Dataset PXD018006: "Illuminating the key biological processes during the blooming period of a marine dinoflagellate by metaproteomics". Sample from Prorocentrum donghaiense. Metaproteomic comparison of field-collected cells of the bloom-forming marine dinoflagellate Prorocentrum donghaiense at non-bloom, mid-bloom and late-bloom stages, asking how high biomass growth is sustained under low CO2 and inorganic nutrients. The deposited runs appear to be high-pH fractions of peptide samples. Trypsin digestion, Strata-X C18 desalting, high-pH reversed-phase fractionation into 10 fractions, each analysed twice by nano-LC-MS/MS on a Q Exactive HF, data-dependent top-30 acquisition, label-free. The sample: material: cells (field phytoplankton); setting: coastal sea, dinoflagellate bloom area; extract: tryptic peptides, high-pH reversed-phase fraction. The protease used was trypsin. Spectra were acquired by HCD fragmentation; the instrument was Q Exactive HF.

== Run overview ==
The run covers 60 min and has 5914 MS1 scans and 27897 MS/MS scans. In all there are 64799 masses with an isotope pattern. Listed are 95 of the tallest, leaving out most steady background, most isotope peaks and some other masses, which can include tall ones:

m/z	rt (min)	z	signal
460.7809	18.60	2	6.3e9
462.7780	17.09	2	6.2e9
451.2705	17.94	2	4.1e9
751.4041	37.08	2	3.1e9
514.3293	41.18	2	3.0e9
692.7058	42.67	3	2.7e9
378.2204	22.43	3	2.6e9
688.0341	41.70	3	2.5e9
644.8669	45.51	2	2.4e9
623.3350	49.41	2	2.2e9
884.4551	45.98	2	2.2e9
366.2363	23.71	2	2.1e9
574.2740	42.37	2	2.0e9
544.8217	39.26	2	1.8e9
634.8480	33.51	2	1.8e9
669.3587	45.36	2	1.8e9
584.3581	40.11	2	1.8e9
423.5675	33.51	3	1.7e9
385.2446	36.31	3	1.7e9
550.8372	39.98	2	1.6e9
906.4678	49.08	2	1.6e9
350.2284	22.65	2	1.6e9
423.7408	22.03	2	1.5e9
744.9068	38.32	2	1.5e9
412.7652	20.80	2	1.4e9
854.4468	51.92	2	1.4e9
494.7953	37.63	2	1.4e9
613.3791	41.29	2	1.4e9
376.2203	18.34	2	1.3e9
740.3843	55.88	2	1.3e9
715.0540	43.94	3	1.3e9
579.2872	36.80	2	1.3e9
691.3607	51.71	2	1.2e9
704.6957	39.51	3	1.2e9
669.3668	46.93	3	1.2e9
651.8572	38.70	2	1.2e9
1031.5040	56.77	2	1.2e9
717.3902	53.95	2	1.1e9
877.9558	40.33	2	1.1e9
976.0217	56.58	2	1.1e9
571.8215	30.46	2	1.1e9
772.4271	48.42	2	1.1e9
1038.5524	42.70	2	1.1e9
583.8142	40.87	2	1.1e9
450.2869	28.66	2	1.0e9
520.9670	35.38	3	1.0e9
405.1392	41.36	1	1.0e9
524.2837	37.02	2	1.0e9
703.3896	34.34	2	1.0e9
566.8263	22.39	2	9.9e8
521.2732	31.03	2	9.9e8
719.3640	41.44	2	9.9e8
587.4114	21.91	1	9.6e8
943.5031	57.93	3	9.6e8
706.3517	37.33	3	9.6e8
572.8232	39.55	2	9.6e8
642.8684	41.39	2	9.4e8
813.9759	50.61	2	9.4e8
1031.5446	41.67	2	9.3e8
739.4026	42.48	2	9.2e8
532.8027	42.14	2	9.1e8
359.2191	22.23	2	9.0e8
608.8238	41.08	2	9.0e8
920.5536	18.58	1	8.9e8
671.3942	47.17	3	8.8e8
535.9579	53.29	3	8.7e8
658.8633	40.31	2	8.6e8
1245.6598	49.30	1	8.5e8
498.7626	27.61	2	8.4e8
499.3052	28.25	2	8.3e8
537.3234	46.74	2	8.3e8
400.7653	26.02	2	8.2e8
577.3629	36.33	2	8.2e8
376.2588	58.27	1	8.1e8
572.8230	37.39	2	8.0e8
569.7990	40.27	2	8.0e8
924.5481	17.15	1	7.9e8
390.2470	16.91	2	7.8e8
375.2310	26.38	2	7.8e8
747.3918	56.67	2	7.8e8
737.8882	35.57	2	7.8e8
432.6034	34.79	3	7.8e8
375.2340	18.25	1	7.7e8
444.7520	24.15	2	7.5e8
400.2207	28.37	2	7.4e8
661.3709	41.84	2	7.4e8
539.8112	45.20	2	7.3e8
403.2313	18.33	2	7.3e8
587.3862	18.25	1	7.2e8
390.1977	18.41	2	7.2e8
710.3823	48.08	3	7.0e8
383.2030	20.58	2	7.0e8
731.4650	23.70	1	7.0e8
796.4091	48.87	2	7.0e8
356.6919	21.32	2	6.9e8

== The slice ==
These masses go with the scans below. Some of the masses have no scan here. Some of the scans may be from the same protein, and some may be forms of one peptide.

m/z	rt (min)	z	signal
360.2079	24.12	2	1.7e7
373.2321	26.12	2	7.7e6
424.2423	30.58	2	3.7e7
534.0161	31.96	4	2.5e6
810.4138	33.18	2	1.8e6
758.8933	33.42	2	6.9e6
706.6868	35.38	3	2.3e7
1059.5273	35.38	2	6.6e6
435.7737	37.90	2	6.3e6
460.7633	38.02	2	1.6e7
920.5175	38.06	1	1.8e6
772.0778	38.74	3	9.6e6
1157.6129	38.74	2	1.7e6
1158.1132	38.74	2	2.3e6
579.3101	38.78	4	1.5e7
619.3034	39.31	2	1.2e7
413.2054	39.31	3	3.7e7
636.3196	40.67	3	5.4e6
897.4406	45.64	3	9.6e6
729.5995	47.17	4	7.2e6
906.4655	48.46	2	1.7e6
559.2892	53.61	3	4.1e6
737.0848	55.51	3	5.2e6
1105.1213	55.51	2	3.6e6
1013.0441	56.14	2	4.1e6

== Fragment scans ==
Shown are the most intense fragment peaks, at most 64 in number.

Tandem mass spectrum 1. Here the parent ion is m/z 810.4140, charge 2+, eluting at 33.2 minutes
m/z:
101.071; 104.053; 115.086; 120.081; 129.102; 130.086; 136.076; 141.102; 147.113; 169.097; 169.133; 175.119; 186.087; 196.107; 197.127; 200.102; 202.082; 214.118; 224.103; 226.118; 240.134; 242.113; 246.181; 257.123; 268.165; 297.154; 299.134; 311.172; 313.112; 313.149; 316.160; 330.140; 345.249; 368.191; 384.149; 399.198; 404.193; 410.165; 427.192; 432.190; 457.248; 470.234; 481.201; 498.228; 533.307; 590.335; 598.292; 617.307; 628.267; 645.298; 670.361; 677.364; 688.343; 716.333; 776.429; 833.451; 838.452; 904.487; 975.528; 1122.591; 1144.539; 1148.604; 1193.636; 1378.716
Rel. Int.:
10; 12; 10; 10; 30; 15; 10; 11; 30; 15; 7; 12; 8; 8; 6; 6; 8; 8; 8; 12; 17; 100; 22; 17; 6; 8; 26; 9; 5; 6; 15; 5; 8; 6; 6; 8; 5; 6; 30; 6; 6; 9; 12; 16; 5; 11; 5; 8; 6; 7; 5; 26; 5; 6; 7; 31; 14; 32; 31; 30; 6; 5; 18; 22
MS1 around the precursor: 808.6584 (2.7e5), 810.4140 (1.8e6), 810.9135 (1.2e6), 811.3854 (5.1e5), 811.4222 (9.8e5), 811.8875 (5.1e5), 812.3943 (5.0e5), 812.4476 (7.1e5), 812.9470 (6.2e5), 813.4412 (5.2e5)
Suggested sequence: PQGQAFSAGVSGGMVVK
Confidence: high, 99%
Assigned peaks:
y10 904.487
y9 833.451
y1-H2O 129.102
y1 147.113
y7 677.364
y2 246.181
internal GQA 257.123
y1-NH3 130.086
b2 226.118
immonium M 104.053
y6 590.335
immonium F 120.081
immonium Q 101.071
internal SGG 202.082
y3 345.249
y8 776.429
b13 1144.539
b7 716.333
internal GQAF 404.193
a7 688.343
y5 533.307

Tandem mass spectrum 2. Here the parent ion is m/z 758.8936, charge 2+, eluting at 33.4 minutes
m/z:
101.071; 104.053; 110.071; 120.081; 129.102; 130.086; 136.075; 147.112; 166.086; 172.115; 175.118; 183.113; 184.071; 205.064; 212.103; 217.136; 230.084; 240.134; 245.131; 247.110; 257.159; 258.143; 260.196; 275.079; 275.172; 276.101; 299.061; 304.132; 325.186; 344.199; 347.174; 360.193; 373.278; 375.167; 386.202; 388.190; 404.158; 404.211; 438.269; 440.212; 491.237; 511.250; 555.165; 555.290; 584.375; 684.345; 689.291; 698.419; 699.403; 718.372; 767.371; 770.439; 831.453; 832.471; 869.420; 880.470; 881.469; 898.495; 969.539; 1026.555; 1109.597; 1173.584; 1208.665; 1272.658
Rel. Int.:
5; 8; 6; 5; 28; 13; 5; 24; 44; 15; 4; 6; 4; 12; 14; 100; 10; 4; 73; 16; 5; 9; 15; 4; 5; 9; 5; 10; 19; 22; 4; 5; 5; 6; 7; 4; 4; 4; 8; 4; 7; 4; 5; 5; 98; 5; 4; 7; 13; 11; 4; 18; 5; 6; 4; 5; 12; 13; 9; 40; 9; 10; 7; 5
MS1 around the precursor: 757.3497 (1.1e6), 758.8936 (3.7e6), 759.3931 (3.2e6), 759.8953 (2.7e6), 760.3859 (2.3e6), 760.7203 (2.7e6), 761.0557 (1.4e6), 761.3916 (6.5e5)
Suggested sequence: MIVM[Oxidation]GAQADPNLLK
Confidence: medium, 75%
Assigned peaks:
a2 217.136
y5 584.375
b2 245.131
y10 1026.555
y1-H2O 129.102
y1 147.112
b3 344.199
internal PNL 325.186
y7 770.439
internal VM[Oxidation] 247.110
y2 260.196
internal PN 212.103
y1-NH3 130.086
y8 898.495
y6 699.403
internal M[Oxidation]G 205.064
y8-NH3 881.469
y11 1173.584
internal VM[Oxidation]G 304.132
y11-CH4SO 1109.597
internal M[Oxidation]GA 276.101
y9 969.539
immonium M 104.053
internal PNLL 438.269
b4 491.237
y12-CH4SO 1208.665
internal VM[Oxidation]GA 375.167
y3 373.278
immonium Q 101.071
y12 1272.658
internal IVM[Oxidation] 360.193
b9-CH4SO 869.420
internal DPNL 440.212
internal M[Oxidation]GAQ 404.158

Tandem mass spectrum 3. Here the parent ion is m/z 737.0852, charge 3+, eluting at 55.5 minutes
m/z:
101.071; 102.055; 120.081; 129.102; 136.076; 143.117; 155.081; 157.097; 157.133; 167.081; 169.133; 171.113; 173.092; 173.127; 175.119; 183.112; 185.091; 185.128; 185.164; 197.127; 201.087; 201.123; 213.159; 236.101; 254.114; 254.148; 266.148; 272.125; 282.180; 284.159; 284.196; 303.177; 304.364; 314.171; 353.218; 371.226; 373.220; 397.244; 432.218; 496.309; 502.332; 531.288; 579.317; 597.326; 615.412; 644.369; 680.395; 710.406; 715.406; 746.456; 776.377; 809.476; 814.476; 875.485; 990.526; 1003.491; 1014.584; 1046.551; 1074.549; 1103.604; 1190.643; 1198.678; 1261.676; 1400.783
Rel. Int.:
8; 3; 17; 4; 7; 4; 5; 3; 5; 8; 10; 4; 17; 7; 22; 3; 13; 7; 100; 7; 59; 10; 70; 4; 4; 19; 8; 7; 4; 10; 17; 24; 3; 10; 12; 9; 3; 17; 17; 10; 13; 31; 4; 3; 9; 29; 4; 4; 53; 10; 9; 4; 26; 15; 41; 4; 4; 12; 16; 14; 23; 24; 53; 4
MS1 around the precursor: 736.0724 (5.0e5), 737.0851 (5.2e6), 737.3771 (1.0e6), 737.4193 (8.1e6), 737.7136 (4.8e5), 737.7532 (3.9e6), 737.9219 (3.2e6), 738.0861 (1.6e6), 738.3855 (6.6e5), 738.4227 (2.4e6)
Suggested sequence: AELPSVLVTTPSSLVALVEQR
Confidence: high, 99%
Assigned peaks:
b2 201.087
y6 715.406
y4 531.288
y5 644.369
y7 814.476
y2 303.177
y11 1198.678
y1 175.119
y3 432.218
a2 173.092
internal LPSV 397.244
internal LVA 284.196
internal PSV 284.159
internal PSVLV 496.309
b3 314.171
internal SLVA 371.226
y4²⁺ 266.148
immonium Q 101.071
internal PSS 272.125
internal PSS-H2O 254.114
b6-H2O 579.317
b8 809.476
y13 1400.783
y9 1014.584
b7 710.406
immonium E 102.055
b6 597.326

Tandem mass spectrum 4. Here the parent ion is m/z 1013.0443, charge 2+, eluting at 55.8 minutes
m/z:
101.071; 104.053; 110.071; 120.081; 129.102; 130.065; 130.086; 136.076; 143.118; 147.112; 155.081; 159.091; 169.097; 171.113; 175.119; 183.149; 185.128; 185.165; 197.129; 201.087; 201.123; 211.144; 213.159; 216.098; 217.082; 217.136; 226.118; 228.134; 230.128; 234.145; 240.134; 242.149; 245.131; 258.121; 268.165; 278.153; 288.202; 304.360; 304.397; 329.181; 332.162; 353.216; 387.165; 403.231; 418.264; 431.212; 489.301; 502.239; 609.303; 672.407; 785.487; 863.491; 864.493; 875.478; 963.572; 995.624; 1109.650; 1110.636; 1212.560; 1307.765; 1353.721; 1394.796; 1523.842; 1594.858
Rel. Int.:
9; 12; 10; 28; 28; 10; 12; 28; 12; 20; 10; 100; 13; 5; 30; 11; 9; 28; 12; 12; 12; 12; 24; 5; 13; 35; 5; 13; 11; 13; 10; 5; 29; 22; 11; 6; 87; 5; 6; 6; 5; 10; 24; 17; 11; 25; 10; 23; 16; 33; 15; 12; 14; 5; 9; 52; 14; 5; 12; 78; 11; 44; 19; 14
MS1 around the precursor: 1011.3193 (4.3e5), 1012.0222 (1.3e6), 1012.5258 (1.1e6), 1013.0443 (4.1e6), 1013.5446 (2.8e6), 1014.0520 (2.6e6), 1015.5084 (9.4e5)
Suggested sequence: MIWAESPTNPLLGLVDIR
Confidence: high, 99%
Assigned peaks:
immonium W 159.091
y2 288.202
y12 1307.765
y9 995.624
y13 1394.796
a2 217.136
y6 672.407
y1 175.119
b2 245.131
internal LV-CO 185.165
b3 431.212
internal LV 213.159
internal WAE 387.165
b4 502.239
internal WA 258.121
y14 1523.842
y3 403.231
y7 785.487
y15 1594.858
y10 1109.650
internal ES 217.082
internal AE 201.087
immonium M 104.053
internal PL 211.144
internal LG-CO 143.118
internal WA-CO 230.128
internal PL-CO 183.149
internal LG 171.113
internal TN 216.098

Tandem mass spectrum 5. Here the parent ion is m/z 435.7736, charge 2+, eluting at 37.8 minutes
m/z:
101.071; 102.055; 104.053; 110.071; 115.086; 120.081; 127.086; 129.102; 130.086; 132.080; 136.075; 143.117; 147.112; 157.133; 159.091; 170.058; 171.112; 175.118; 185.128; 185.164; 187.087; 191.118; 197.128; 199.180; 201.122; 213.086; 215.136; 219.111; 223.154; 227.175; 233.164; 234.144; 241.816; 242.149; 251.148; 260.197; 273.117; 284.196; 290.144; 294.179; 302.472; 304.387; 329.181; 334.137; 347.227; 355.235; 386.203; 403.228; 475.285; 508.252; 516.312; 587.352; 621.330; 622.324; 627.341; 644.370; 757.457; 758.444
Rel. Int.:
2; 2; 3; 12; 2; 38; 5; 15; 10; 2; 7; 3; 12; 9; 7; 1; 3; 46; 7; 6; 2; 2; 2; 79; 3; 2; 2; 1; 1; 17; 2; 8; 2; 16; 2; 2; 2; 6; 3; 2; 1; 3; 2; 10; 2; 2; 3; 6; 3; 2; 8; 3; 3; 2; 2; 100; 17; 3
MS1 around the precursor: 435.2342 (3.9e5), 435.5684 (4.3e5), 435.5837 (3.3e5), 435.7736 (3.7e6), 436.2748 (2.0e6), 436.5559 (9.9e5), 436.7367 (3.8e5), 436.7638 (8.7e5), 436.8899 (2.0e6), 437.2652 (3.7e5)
Suggested sequence: LLGALLDR
Confidence: high, 99%
Assigned peaks:
y6 644.370
a2 199.180
y1 175.118
y7 757.457
b2 227.175
internal LGA 242.149
internal AL-CO 157.133
y4 516.312
internal AL 185.128
b3 284.196
y3 403.228
y5 587.352
y3-NH3 386.203
internal LG-CO 143.117
internal LG 171.112
y2 290.144
y2-NH3 273.117
b4 355.235
y6-NH3 627.341
y5²⁺ 294.179

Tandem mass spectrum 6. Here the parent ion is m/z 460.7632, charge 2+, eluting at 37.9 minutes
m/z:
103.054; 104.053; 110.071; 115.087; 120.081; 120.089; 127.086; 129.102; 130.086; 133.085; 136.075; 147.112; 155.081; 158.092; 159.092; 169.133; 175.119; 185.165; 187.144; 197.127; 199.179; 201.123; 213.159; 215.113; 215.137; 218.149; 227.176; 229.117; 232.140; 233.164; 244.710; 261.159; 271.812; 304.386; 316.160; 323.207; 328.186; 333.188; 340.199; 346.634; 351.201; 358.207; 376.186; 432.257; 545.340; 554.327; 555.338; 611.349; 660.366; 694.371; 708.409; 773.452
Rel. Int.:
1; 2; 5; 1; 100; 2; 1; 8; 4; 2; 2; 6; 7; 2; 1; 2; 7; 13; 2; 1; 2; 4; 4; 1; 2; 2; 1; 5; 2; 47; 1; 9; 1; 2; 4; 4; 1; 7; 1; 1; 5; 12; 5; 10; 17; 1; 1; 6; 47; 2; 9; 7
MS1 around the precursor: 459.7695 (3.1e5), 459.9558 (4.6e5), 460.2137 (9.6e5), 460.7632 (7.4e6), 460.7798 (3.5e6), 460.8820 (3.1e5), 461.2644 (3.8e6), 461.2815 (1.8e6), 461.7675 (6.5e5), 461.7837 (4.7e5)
Suggested sequence: FLDLVTGR
Confidence: high, 99%
Assigned peaks:
immonium F 120.081
a2 233.164
y6 660.366
y5 545.340
internal LV-CO 185.165
y4 432.257
b2 261.159
y1 175.119
y3 333.188
y7 773.452
b3 376.186
internal LD 229.117
internal VT 201.123
internal LV 213.159
y3-NH3 316.160
y2 232.140
y1-NH3 158.092
internal DLV 328.186
y2-NH3 215.113

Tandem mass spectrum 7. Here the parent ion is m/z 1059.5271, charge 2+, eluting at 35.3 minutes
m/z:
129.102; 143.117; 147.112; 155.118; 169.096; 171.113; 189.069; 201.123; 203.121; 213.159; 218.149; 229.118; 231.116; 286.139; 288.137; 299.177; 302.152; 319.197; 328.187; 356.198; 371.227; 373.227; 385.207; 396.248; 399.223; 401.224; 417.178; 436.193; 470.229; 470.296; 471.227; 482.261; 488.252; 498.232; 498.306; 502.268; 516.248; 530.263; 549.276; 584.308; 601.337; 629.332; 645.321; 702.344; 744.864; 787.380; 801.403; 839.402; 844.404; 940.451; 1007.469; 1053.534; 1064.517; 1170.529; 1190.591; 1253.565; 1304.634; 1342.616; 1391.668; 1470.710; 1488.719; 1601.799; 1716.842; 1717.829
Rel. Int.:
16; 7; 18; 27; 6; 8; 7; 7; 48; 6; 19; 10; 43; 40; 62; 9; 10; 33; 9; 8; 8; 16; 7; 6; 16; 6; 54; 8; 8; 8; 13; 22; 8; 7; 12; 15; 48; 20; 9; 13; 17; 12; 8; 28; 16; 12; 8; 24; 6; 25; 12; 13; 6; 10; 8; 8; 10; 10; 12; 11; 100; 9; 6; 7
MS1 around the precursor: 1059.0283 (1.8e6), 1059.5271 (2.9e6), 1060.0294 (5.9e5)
Suggested sequence: VMGLDLPSGGHLTHGYYTAK isolated at M+1
Confidence: high, 99%
Assigned peaks:
y14 1488.719
b3 288.137
internal MGLD 417.178
a2 203.121
b5 516.248
b2 231.116
internal GLD 286.139
y3 319.197
y6 702.344
y8 940.451
y7 839.402
y4 482.261
y2 218.149
y1 147.112
a6 601.337
internal GLDL 399.223
y1-H2O 129.102
a4 373.227
y14²⁺ 744.864
y9 1053.534
y13 1391.668
b6 629.332
y14-H2O 1470.710
internal LD 229.118
y12 1304.634
internal MGL 302.152
internal PSGGHL 549.276
y15 1601.799
y10 1190.591
y5 645.321
y15²⁺ 801.403
internal GL 171.113
a5 488.252
internal PSGGH 436.193
b5-H2O 498.232
internal GL-CO 143.117
y2-NH3 201.123
internal MG 189.069
b4 401.224
y16 1716.842
b11 1064.517

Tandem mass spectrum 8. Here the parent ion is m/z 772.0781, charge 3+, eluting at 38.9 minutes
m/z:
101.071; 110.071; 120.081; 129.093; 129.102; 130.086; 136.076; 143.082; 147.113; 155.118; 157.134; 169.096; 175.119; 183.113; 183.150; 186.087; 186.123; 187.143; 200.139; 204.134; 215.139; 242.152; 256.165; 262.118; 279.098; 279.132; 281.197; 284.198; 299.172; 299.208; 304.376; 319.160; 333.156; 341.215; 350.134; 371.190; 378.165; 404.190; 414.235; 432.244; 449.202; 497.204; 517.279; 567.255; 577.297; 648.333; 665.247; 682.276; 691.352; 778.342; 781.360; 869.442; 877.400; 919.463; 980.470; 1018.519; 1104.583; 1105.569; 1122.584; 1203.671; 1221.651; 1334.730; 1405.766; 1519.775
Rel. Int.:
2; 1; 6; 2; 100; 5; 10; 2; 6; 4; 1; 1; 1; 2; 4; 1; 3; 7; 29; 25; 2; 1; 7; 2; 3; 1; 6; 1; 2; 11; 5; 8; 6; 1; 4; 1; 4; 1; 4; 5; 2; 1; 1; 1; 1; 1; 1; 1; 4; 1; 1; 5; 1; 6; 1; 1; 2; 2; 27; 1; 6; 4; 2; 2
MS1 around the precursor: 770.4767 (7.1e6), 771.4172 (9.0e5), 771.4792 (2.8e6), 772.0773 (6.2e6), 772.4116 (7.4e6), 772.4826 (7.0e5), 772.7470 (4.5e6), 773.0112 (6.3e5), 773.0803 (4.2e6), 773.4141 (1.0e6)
Suggested sequence: AKVDYAFNALVPRPPQDIDGK
Confidence: high, 99%
Assigned peaks:
y1-H2O 129.102
b2 200.139
y10 1122.584
y2 204.134
b3 299.208
immonium Y 136.076
y3 319.160
immonium F 120.081
y1 147.113
y11 1221.651
b3-H2O 281.197
internal AFN 333.156
y1-NH3 130.086
y8 869.442
y4 432.244
b4 414.235
y12 1334.730
internal DYA 350.134
internal PRPPQD 691.352
internal VDY 378.165
y2-H2O 186.123
internal DY 279.098
b2-NH3 183.113
internal NAL 299.172
immonium Q 101.071
internal VDYA 449.202
y10-NH3 1105.569
y10-H2O 1104.583
y13 1405.766
internal FN 262.118
internal NA 186.087
internal DYAF 497.204
b9 980.470
b5 577.297
b6 648.333
internal ALV 284.198
internal AFNA 404.190

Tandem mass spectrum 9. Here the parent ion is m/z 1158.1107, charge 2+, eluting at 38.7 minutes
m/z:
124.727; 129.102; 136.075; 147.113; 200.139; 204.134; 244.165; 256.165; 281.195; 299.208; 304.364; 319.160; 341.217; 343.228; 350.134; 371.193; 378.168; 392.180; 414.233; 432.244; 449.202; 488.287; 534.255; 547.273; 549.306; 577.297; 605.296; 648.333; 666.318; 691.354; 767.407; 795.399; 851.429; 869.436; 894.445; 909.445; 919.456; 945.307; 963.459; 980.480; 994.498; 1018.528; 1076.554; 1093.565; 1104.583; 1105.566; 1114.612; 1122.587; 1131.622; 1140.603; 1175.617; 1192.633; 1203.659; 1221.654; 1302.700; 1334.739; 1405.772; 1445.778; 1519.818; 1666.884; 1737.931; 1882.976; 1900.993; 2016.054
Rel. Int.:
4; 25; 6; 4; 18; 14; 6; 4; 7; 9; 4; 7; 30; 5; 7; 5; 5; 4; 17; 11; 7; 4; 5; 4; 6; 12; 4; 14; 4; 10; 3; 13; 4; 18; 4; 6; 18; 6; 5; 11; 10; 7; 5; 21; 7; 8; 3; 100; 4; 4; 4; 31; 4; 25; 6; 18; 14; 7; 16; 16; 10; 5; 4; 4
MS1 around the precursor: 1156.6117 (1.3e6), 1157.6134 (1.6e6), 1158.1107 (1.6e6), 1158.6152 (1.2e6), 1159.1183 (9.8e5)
Suggested sequence: AKVDYAFNALVPRPPQDIDGK isolated at M+1
Confidence: high, 99%
Assigned peaks:
y10 1122.587
b11 1192.633
y11 1221.654
y1-H2O 129.102
b10 1093.565
y12 1334.739
b2 200.139
y8 869.436
b4 414.233
y15 1666.884
y14 1519.818
b6 648.333
y2 204.134
y13 1405.772
b7 795.399
b5 577.297
y4 432.244
b9 980.480
y16 1737.931
internal PRPPQD 691.354
b3 299.208
y10-NH3 1105.566
y3 319.160
y10-H2O 1104.583
b3-H2O 281.195
b13 1445.778
internal VDYA 449.202
internal DYA 350.134
immonium Y 136.075
b8 909.445
b17 1882.976
internal VDY 378.168
b9-NH3 963.459
y1 147.113
y8-H2O 851.429
y17 1900.993
y5 547.273
b11-NH3 1175.617
a7 767.407

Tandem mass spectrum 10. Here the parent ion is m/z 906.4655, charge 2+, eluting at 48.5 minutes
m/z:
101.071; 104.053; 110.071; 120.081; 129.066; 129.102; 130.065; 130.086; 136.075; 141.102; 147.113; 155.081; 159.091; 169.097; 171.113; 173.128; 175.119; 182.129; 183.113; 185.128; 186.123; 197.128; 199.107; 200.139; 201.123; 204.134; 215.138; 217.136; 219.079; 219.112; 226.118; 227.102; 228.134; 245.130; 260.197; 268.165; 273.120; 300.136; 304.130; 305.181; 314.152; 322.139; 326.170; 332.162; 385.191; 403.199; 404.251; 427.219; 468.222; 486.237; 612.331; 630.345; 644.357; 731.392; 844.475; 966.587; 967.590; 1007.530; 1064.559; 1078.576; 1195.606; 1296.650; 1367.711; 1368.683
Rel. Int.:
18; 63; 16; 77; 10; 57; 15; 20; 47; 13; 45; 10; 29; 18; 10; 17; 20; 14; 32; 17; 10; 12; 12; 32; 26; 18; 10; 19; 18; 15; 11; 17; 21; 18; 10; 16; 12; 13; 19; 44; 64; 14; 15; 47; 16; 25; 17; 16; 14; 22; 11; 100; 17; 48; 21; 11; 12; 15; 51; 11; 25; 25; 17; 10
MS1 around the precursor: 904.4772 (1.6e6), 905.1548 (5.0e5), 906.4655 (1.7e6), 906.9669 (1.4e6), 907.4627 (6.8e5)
Suggested sequence: ISMLATMGYITPEVTGK
Confidence: medium, 75%
Assigned peaks:
y6 630.345
b3-H2O 314.152
immonium M 104.053
y1-H2O 129.102
y10 1064.559
y7 731.392
immonium Y 136.075
b3 332.162
y1 147.113
y3 305.181
b2-H2O 183.113
b2 201.123
internal SMLA 403.199
y11 1195.606
y12 1296.650
y8 844.475
y1-NH3 130.086
internal ML-CO 217.136
internal ATM 304.130
y2 204.134
internal ML 245.130
internal SM 219.079
y4 404.251
internal LA 185.128
internal PE 227.102
a2 173.128
internal TPEV 427.219
internal PEV 326.170
y9 1007.530
internal IT-H2O 197.128
internal TP 199.107
y6-H2O 612.331
internal TP-CO 171.113
internal IT 215.138
y2-H2O 186.123

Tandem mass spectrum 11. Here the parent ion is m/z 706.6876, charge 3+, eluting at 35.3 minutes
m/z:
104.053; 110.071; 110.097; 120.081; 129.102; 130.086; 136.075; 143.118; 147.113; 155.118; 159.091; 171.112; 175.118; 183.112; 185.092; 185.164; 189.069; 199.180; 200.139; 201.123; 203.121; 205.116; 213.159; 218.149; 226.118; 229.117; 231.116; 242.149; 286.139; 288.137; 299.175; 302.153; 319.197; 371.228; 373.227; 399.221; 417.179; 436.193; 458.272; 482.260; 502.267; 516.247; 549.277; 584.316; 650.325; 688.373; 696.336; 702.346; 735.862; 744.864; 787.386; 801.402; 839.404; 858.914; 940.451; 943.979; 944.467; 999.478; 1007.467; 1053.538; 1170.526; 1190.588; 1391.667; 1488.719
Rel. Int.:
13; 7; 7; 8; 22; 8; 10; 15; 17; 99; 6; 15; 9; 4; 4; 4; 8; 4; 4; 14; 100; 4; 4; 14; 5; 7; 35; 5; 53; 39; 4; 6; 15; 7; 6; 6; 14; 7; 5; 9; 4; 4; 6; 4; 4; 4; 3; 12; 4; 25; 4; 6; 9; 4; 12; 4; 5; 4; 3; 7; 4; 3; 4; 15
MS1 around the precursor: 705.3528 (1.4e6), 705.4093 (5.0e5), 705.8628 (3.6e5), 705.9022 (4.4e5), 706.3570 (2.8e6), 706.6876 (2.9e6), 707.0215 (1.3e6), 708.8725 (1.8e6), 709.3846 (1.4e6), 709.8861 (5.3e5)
Suggested sequence: VMGLDLPSGGHLTHGYYTAK isolated at M+1
Confidence: high, 99%
Assigned peaks:
a2 203.121
internal GLD 286.139
b3 288.137
b2 231.116
y14²⁺ 744.864
y1-H2O 129.102
y1 147.113
y14 1488.719
y3 319.197
internal GL 171.112
internal GL-CO 143.118
y2 218.149
y2-NH3 201.123
internal MGLD 417.179
immonium M 104.053
y8 940.451
y6 702.346
immonium Y 136.075
y7 839.404
y4 482.260
internal MG 189.069
y1-NH3 130.086
internal PSGGH 436.193
y9 1053.538
internal LD 229.117
immonium H 110.071
internal PSGGHL 549.277
y15²⁺ 801.402
internal MGL 302.153
internal GLDL 399.221
b5 516.247
internal PS 185.092
y13 1391.667
y18²⁺ 943.979
y16²⁺ 858.914
y2-H2O 200.139
y14-H2O²⁺ 735.862
y10 1190.588
y13²⁺ 696.336

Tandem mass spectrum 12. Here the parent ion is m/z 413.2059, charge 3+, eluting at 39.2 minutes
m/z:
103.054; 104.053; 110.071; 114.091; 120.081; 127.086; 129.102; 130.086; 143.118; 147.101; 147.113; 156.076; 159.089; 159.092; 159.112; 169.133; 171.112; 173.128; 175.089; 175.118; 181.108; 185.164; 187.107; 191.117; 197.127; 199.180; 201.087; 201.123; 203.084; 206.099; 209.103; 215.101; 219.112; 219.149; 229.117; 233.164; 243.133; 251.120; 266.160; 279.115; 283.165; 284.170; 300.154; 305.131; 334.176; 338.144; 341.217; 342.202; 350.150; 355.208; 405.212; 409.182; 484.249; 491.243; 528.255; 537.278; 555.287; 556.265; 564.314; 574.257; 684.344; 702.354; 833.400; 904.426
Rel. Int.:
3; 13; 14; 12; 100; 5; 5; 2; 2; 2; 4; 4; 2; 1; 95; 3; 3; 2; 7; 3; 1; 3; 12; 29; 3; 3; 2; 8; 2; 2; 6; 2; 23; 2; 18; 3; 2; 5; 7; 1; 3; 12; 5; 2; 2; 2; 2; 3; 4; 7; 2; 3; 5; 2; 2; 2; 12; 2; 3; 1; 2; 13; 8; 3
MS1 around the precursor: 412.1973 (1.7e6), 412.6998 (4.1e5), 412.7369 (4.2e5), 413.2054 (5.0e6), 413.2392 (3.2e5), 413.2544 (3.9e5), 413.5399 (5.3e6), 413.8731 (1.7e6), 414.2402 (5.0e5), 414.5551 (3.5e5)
Suggested sequence: SVFAMFAEAHK
Confidence: high, 99%
Assigned peaks:
immonium F 120.081
a2 159.112
internal FA-CO 191.117
internal FA 219.112
immonium H 110.071
immonium M 104.053
y6 702.354
b2 187.107
y2 284.170
y5 555.287
y7 833.400
y2-H2O 266.160
y3 355.208
internal AM-CO 175.089
internal AH 209.103
internal MF-CO 251.120
y1-H2O 129.102
y4 484.249
internal FAM 350.150
y1 147.113
y8 904.426
internal AEAH 409.182
internal AM 203.084
y1-NH3 130.086
y5-H2O 537.278
internal AE 201.087
b3 334.176
internal EAH 338.144
y6-H2O 684.344
b4 405.212
internal AH-CO 181.108
internal MF 279.115

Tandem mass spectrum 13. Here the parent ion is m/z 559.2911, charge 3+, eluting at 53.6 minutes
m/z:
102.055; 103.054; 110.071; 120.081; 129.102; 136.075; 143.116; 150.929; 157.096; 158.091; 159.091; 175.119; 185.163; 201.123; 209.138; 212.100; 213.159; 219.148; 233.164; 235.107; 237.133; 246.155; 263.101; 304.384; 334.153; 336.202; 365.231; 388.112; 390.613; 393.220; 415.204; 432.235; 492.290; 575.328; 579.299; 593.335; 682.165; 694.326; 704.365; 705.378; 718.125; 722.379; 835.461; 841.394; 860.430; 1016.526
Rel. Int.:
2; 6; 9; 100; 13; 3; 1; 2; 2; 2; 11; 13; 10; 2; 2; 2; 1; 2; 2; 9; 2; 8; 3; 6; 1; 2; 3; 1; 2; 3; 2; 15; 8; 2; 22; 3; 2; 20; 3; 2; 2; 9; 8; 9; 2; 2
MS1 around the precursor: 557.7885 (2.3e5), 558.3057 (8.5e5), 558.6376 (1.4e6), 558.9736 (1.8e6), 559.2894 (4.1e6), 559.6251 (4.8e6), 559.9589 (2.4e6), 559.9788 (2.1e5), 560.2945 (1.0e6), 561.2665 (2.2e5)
Suggested sequence: GVVHVTELFDFWAR
Confidence: high, 99%
Assigned peaks:
immonium F 120.081
y4 579.299
y5 694.326
y3 432.235
a2 129.102
y1 175.119
immonium W 159.091
immonium H 110.071
b7 722.379
internal FD-CO 235.107
y6 841.394
y2 246.155
b8 835.461
b5 492.290
b4 393.220
b6 593.335
internal FD 263.101
b7-H2O 704.365
internal VH 237.133
y3-NH3 415.204
immonium E 102.055
b6-H2O 575.328
internal VT 201.123
internal VH-CO 209.138
b2 157.096
internal VVH 336.202
y1-NH3 158.091
internal FW 334.153

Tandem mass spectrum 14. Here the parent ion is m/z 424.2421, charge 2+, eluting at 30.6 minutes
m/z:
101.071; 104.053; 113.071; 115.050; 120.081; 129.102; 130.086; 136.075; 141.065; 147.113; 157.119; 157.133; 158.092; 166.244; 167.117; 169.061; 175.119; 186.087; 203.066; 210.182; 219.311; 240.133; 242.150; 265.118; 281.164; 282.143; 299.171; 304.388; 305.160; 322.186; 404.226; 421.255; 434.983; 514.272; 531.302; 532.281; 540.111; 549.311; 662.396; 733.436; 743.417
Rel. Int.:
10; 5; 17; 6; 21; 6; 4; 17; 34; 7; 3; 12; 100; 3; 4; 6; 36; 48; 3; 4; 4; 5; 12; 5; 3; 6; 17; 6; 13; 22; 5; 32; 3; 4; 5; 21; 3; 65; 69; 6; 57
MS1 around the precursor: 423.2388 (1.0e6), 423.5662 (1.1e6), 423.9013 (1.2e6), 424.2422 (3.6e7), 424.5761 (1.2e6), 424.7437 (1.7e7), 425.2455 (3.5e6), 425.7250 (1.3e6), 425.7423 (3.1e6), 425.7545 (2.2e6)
Suggested sequence: NALQVFR
Confidence: high, 99%
Assigned peaks:
a2 158.092
y5 662.396
y4 549.311
b2 186.087
y1 175.119
y3 421.255
y2 322.186
immonium F 120.081
y4-NH3 532.281
b3 299.171
y2-NH3 305.160
internal LQ 242.150
immonium Q 101.071
b3-NH3 282.143
b2-NH3 169.061
y6 733.436
y4-H2O 531.302
y3-NH3 404.226
b3-H2O 281.164

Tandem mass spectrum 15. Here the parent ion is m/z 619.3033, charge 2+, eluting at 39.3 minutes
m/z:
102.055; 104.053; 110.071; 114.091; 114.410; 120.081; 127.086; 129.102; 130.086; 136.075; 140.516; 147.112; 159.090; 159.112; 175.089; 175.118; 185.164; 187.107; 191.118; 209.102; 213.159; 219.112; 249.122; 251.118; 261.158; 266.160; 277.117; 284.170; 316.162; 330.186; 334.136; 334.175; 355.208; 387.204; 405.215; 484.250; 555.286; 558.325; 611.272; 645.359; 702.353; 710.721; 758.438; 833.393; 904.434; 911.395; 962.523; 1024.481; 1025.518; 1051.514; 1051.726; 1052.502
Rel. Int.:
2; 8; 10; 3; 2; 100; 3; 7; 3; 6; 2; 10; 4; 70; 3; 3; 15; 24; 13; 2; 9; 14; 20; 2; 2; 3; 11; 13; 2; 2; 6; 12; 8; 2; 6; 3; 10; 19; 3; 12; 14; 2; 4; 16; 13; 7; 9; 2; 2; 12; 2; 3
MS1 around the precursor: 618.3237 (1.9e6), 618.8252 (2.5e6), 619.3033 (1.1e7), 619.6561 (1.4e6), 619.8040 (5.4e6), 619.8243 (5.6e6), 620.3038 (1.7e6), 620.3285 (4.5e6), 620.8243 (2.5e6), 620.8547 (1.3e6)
Same neutral mass as scan 12, at another charge and at about the same time. Shared peaks include scan 12's y1, y2, y3, y4, y5, y6, y7 and y8.
Suggested sequence: SVFAMFAEAHK
Confidence: high, 99%
Assigned peaks:
immonium F 120.081
a2 159.112
b2 187.107
y7 833.393
y6 702.353
internal FA 219.112
internal FA-CO 191.118
y2 284.170
y8 904.434
b3 334.175
immonium H 110.071
y5 555.286
y1 147.112
immonium M 104.053
y3 355.208
y1-H2O 129.102
b4 405.215
y1-NH3 130.086
y4 484.250
y2-H2O 266.160
immonium E 102.055
internal AH 209.102
b4-H2O 387.204
b3-H2O 316.162

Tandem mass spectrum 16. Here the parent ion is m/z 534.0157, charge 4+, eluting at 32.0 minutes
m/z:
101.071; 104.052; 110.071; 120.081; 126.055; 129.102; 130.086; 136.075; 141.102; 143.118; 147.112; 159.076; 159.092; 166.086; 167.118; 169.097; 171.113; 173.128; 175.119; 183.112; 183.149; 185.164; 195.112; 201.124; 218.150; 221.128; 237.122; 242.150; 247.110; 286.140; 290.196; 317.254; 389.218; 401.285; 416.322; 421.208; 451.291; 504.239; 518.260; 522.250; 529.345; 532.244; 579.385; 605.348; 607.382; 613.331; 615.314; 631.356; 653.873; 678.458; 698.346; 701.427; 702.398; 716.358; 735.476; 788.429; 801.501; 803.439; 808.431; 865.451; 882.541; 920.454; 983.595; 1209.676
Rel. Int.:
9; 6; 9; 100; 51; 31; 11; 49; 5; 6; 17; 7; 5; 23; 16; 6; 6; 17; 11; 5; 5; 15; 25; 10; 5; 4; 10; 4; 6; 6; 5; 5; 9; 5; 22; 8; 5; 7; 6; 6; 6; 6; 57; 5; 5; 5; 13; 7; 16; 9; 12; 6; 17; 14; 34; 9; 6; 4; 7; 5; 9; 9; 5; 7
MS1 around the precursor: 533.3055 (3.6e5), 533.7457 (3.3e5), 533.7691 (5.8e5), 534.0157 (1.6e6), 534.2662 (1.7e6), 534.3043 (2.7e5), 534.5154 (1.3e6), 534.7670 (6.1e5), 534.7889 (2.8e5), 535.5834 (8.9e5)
Suggested sequence: VM[Oxidation]GLDLPSGGHLTHGYYTAK
Confidence: fairly high, 90%
Assigned peaks:
immonium Y 136.075
y1-H2O 129.102
y1 147.112
b14²⁺ 716.358
y11-H2O²⁺ 615.314
y1-NH3 130.086
y2-NH3 201.124
immonium H 110.071
immonium M 104.052
b2 247.110
y9-H2O²⁺ 518.260
b5 532.244
y2 218.150
b2-CH4SO 183.112

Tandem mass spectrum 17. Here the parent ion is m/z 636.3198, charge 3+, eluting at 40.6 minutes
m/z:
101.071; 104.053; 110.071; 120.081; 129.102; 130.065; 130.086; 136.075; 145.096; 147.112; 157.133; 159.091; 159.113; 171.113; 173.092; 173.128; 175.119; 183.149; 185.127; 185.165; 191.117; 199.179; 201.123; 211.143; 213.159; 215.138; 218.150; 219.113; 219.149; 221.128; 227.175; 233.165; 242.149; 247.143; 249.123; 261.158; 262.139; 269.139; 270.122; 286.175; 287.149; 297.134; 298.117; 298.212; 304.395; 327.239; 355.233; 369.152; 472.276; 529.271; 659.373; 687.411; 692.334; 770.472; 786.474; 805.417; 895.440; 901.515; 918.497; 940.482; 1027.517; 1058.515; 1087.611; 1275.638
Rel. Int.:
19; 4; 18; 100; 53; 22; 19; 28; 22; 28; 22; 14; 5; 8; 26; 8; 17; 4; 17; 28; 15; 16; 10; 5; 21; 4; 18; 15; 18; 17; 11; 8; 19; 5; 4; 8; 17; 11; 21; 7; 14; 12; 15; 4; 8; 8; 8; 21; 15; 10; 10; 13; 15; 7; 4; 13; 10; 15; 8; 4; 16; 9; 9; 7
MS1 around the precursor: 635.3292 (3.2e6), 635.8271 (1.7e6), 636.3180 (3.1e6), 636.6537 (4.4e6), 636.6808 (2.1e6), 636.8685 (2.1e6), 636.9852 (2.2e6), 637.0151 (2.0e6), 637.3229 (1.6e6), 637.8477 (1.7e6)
Suggested sequence: QWAFVTFSSGHEAQLAK
Confidence: fairly high, 90%
Assigned peaks:
immonium F 120.081
y1-H2O 129.102
y1 147.112
b3-NH3 369.152
a1 101.071
y1-NH3 130.086
immonium H 110.071
y2 218.150
y10 1027.517
b2-NH3 298.117
a2 287.149
immonium W 159.091
b2-H2O 297.134
y2-NH3 201.123
y6 659.373
y12 1275.638
y9 940.482

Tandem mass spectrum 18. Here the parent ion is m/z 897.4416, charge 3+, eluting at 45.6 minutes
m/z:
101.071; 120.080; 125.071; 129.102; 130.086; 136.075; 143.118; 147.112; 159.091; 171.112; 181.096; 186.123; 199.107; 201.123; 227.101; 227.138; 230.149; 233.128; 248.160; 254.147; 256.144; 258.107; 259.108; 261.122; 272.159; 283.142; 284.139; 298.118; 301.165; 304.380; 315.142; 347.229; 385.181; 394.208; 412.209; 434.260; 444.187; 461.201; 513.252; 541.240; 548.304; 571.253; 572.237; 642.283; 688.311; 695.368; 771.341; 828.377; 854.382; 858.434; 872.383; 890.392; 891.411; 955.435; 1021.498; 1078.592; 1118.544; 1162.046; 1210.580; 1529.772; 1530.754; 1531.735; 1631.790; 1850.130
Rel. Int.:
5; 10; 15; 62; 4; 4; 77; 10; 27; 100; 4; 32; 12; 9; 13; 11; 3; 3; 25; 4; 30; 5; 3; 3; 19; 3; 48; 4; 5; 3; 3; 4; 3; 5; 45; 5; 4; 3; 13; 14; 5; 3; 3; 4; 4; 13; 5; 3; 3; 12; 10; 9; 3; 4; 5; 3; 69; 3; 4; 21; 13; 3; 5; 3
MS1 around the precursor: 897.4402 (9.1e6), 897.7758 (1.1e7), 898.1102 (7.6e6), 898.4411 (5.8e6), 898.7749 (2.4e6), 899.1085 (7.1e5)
Suggested sequence: AVTPWQEFTTPEGKPYYFNSVTK
Confidence: high, 99%
Assigned peaks:
b2 171.112
a2 143.118
y9 1118.544
y1-H2O 129.102
internal PW 284.139
internal GK 186.123
internal PW-CO 256.144
immonium W 159.091
y2 248.160
y13 1529.772
b3 272.159
internal PWQE 541.240
y6 695.368
internal PE 227.101
internal TP 199.107
y7 858.434
y1 147.112
immonium F 120.080
internal VT 201.123
y4 434.260
internal QE 258.107
y8 1021.498
y5 548.304
immonium Q 101.071
internal TP-H2O 181.096
y1-NH3 130.086
internal PWQEF 688.311
y3 347.229
b3-H2O 254.147
immonium Y 136.075
internal WQE 444.187
internal WQ 315.142
internal PYYF 571.253
internal PY 261.122
y2-H2O 230.149
internal PY-CO 233.128

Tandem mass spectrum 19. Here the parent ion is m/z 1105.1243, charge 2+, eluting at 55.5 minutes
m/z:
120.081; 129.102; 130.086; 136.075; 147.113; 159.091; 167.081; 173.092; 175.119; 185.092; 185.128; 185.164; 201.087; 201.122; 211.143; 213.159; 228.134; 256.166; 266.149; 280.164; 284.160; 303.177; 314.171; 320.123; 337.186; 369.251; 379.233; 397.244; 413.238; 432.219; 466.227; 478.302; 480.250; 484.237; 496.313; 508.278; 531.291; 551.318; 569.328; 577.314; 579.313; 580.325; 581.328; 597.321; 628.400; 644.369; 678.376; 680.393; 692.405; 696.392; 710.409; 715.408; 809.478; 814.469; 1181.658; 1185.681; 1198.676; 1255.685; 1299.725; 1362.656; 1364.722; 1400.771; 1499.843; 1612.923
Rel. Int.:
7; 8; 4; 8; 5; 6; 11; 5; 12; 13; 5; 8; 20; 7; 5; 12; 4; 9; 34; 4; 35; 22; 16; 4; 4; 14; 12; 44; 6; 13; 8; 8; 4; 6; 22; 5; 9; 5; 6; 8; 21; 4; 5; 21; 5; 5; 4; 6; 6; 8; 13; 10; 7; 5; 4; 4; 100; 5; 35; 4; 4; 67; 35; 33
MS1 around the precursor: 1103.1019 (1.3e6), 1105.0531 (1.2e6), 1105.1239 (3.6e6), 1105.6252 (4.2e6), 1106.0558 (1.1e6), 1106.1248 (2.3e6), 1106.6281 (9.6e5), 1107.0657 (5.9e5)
Same neutral mass as scan 3, at another charge and at about the same time. The peaks in common include scan 3's y2, y3, y4, y5, y6, y7, y11 and y13.
Suggested sequence: AELPSVLVTTPSSLVALVEQR
Confidence: high, 99%
Assigned peaks:
y11 1198.676
y13 1400.771
internal LPSV 397.244
y12 1299.725
internal PSV 284.160
y14 1499.843
internal PSV-H2O 266.149
y15 1612.923
y2 303.177
internal PSVLV 496.313
b6 597.321
b6-H2O 579.313
b2 201.087
b3 314.171
b7 710.409
internal PS 185.092
y3 432.219
internal VL 213.159
y1 175.119
internal PS-H2O 167.081
y6 715.408
y4 531.291
internal VL-CO 185.164
internal VT 201.122
b8 809.478
b7-H2O 692.405
internal ALVE 413.238
a6 569.328
internal LP 211.143
y7 814.469
y5 644.369
a2 173.092
internal AL 185.128
y10²⁺ 551.318
b5-H2O 480.250
y11-NH3 1181.658

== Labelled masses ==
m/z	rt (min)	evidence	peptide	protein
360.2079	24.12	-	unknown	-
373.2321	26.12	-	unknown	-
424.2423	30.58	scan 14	NALQVFR	HMG box domain-containing protein (A0ABN9X1D3)
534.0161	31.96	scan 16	VM[Oxidation]GLDLPSGGHLTHGYYTAK	Serine hydroxymethyltransferase (A0ABN9RD96)
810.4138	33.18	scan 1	PQGQAFSAGVSGGMVVK	Peptidylprolyl isomerase (A0ABN9PFQ0)
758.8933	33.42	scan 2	MIVM[Oxidation]GAQADPNLLK (uncertain)	-
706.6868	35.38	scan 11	VMGLDLPSGGHLTHGYYTAK isolated at M+1	Serine hydroxymethyltransferase (A0ABN9RD96)
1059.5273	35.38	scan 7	VMGLDLPSGGHLTHGYYTAK isolated at M+1	Serine hydroxymethyltransferase (A0ABN9RD96)
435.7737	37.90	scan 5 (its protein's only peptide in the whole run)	LLGALLDR	Ion transport domain-containing protein (A0ABN9PX46) (rests on one peptide)
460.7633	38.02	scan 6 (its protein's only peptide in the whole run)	FLDLVTGR	Nucleotide-diphospho-sugar transferase domain-containing protein (A0ABN9WLV0) (rests on one peptide)
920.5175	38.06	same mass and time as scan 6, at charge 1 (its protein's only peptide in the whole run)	FLDLVTGR	Nucleotide-diphospho-sugar transferase domain-containing protein (A0ABN9WLV0) (rests on one peptide)
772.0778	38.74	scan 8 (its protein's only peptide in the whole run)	AKVDYAFNALVPRPPQDIDGK	ATPTG10-like domain-containing protein (A0ABN9WNQ5) (rests on one peptide)
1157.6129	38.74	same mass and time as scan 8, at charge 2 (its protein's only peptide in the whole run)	AKVDYAFNALVPRPPQDIDGK	ATPTG10-like domain-containing protein (A0ABN9WNQ5) (rests on one peptide)
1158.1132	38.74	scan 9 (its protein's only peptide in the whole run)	AKVDYAFNALVPRPPQDIDGK isolated at M+1	ATPTG10-like domain-containing protein (A0ABN9WNQ5) (rests on one peptide)
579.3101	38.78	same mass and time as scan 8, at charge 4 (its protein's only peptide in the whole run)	AKVDYAFNALVPRPPQDIDGK	ATPTG10-like domain-containing protein (A0ABN9WNQ5) (rests on one peptide)
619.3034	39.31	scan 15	SVFAMFAEAHK	HMG box domain-containing protein (A0ABN9X1D3)
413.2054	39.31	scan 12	SVFAMFAEAHK	HMG box domain-containing protein (A0ABN9X1D3)
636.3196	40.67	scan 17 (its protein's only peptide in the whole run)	QWAFVTFSSGHEAQLAK	RRM domain-containing protein (A0ABN9QQB8) (rests on one peptide)
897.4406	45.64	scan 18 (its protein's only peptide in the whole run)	AVTPWQEFTTPEGKPYYFNSVTK	Uncharacterized protein (A0ABN9XHR1) (rests on one peptide)
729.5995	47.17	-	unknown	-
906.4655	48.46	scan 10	ISMLATMGYITPEVTGK (uncertain)	-
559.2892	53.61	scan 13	GVVHVTELFDFWAR	S1 motif domain-containing protein (A0ABN9UDR0)
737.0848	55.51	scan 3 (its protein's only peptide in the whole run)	AELPSVLVTTPSSLVALVEQR	RNA helicase (A0ABN9X9R1) (rests on one peptide)
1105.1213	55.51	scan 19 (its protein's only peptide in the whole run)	AELPSVLVTTPSSLVALVEQR	RNA helicase (A0ABN9X9R1) (rests on one peptide)
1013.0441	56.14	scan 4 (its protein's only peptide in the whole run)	MIWAESPTNPLLGLVDIR	cystathionine gamma-lyase (A0ABN9PET2) (rests on one peptide)

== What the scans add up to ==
- Scans 12, 14 and 15: 2 peptides of HMG box domain-containing protein (PCOR1329_LOCUS72535, A0ABN9X1D3, Prorocentrum cordatum). These scans cover residues 359-369 and 779-785 of its 825 residues.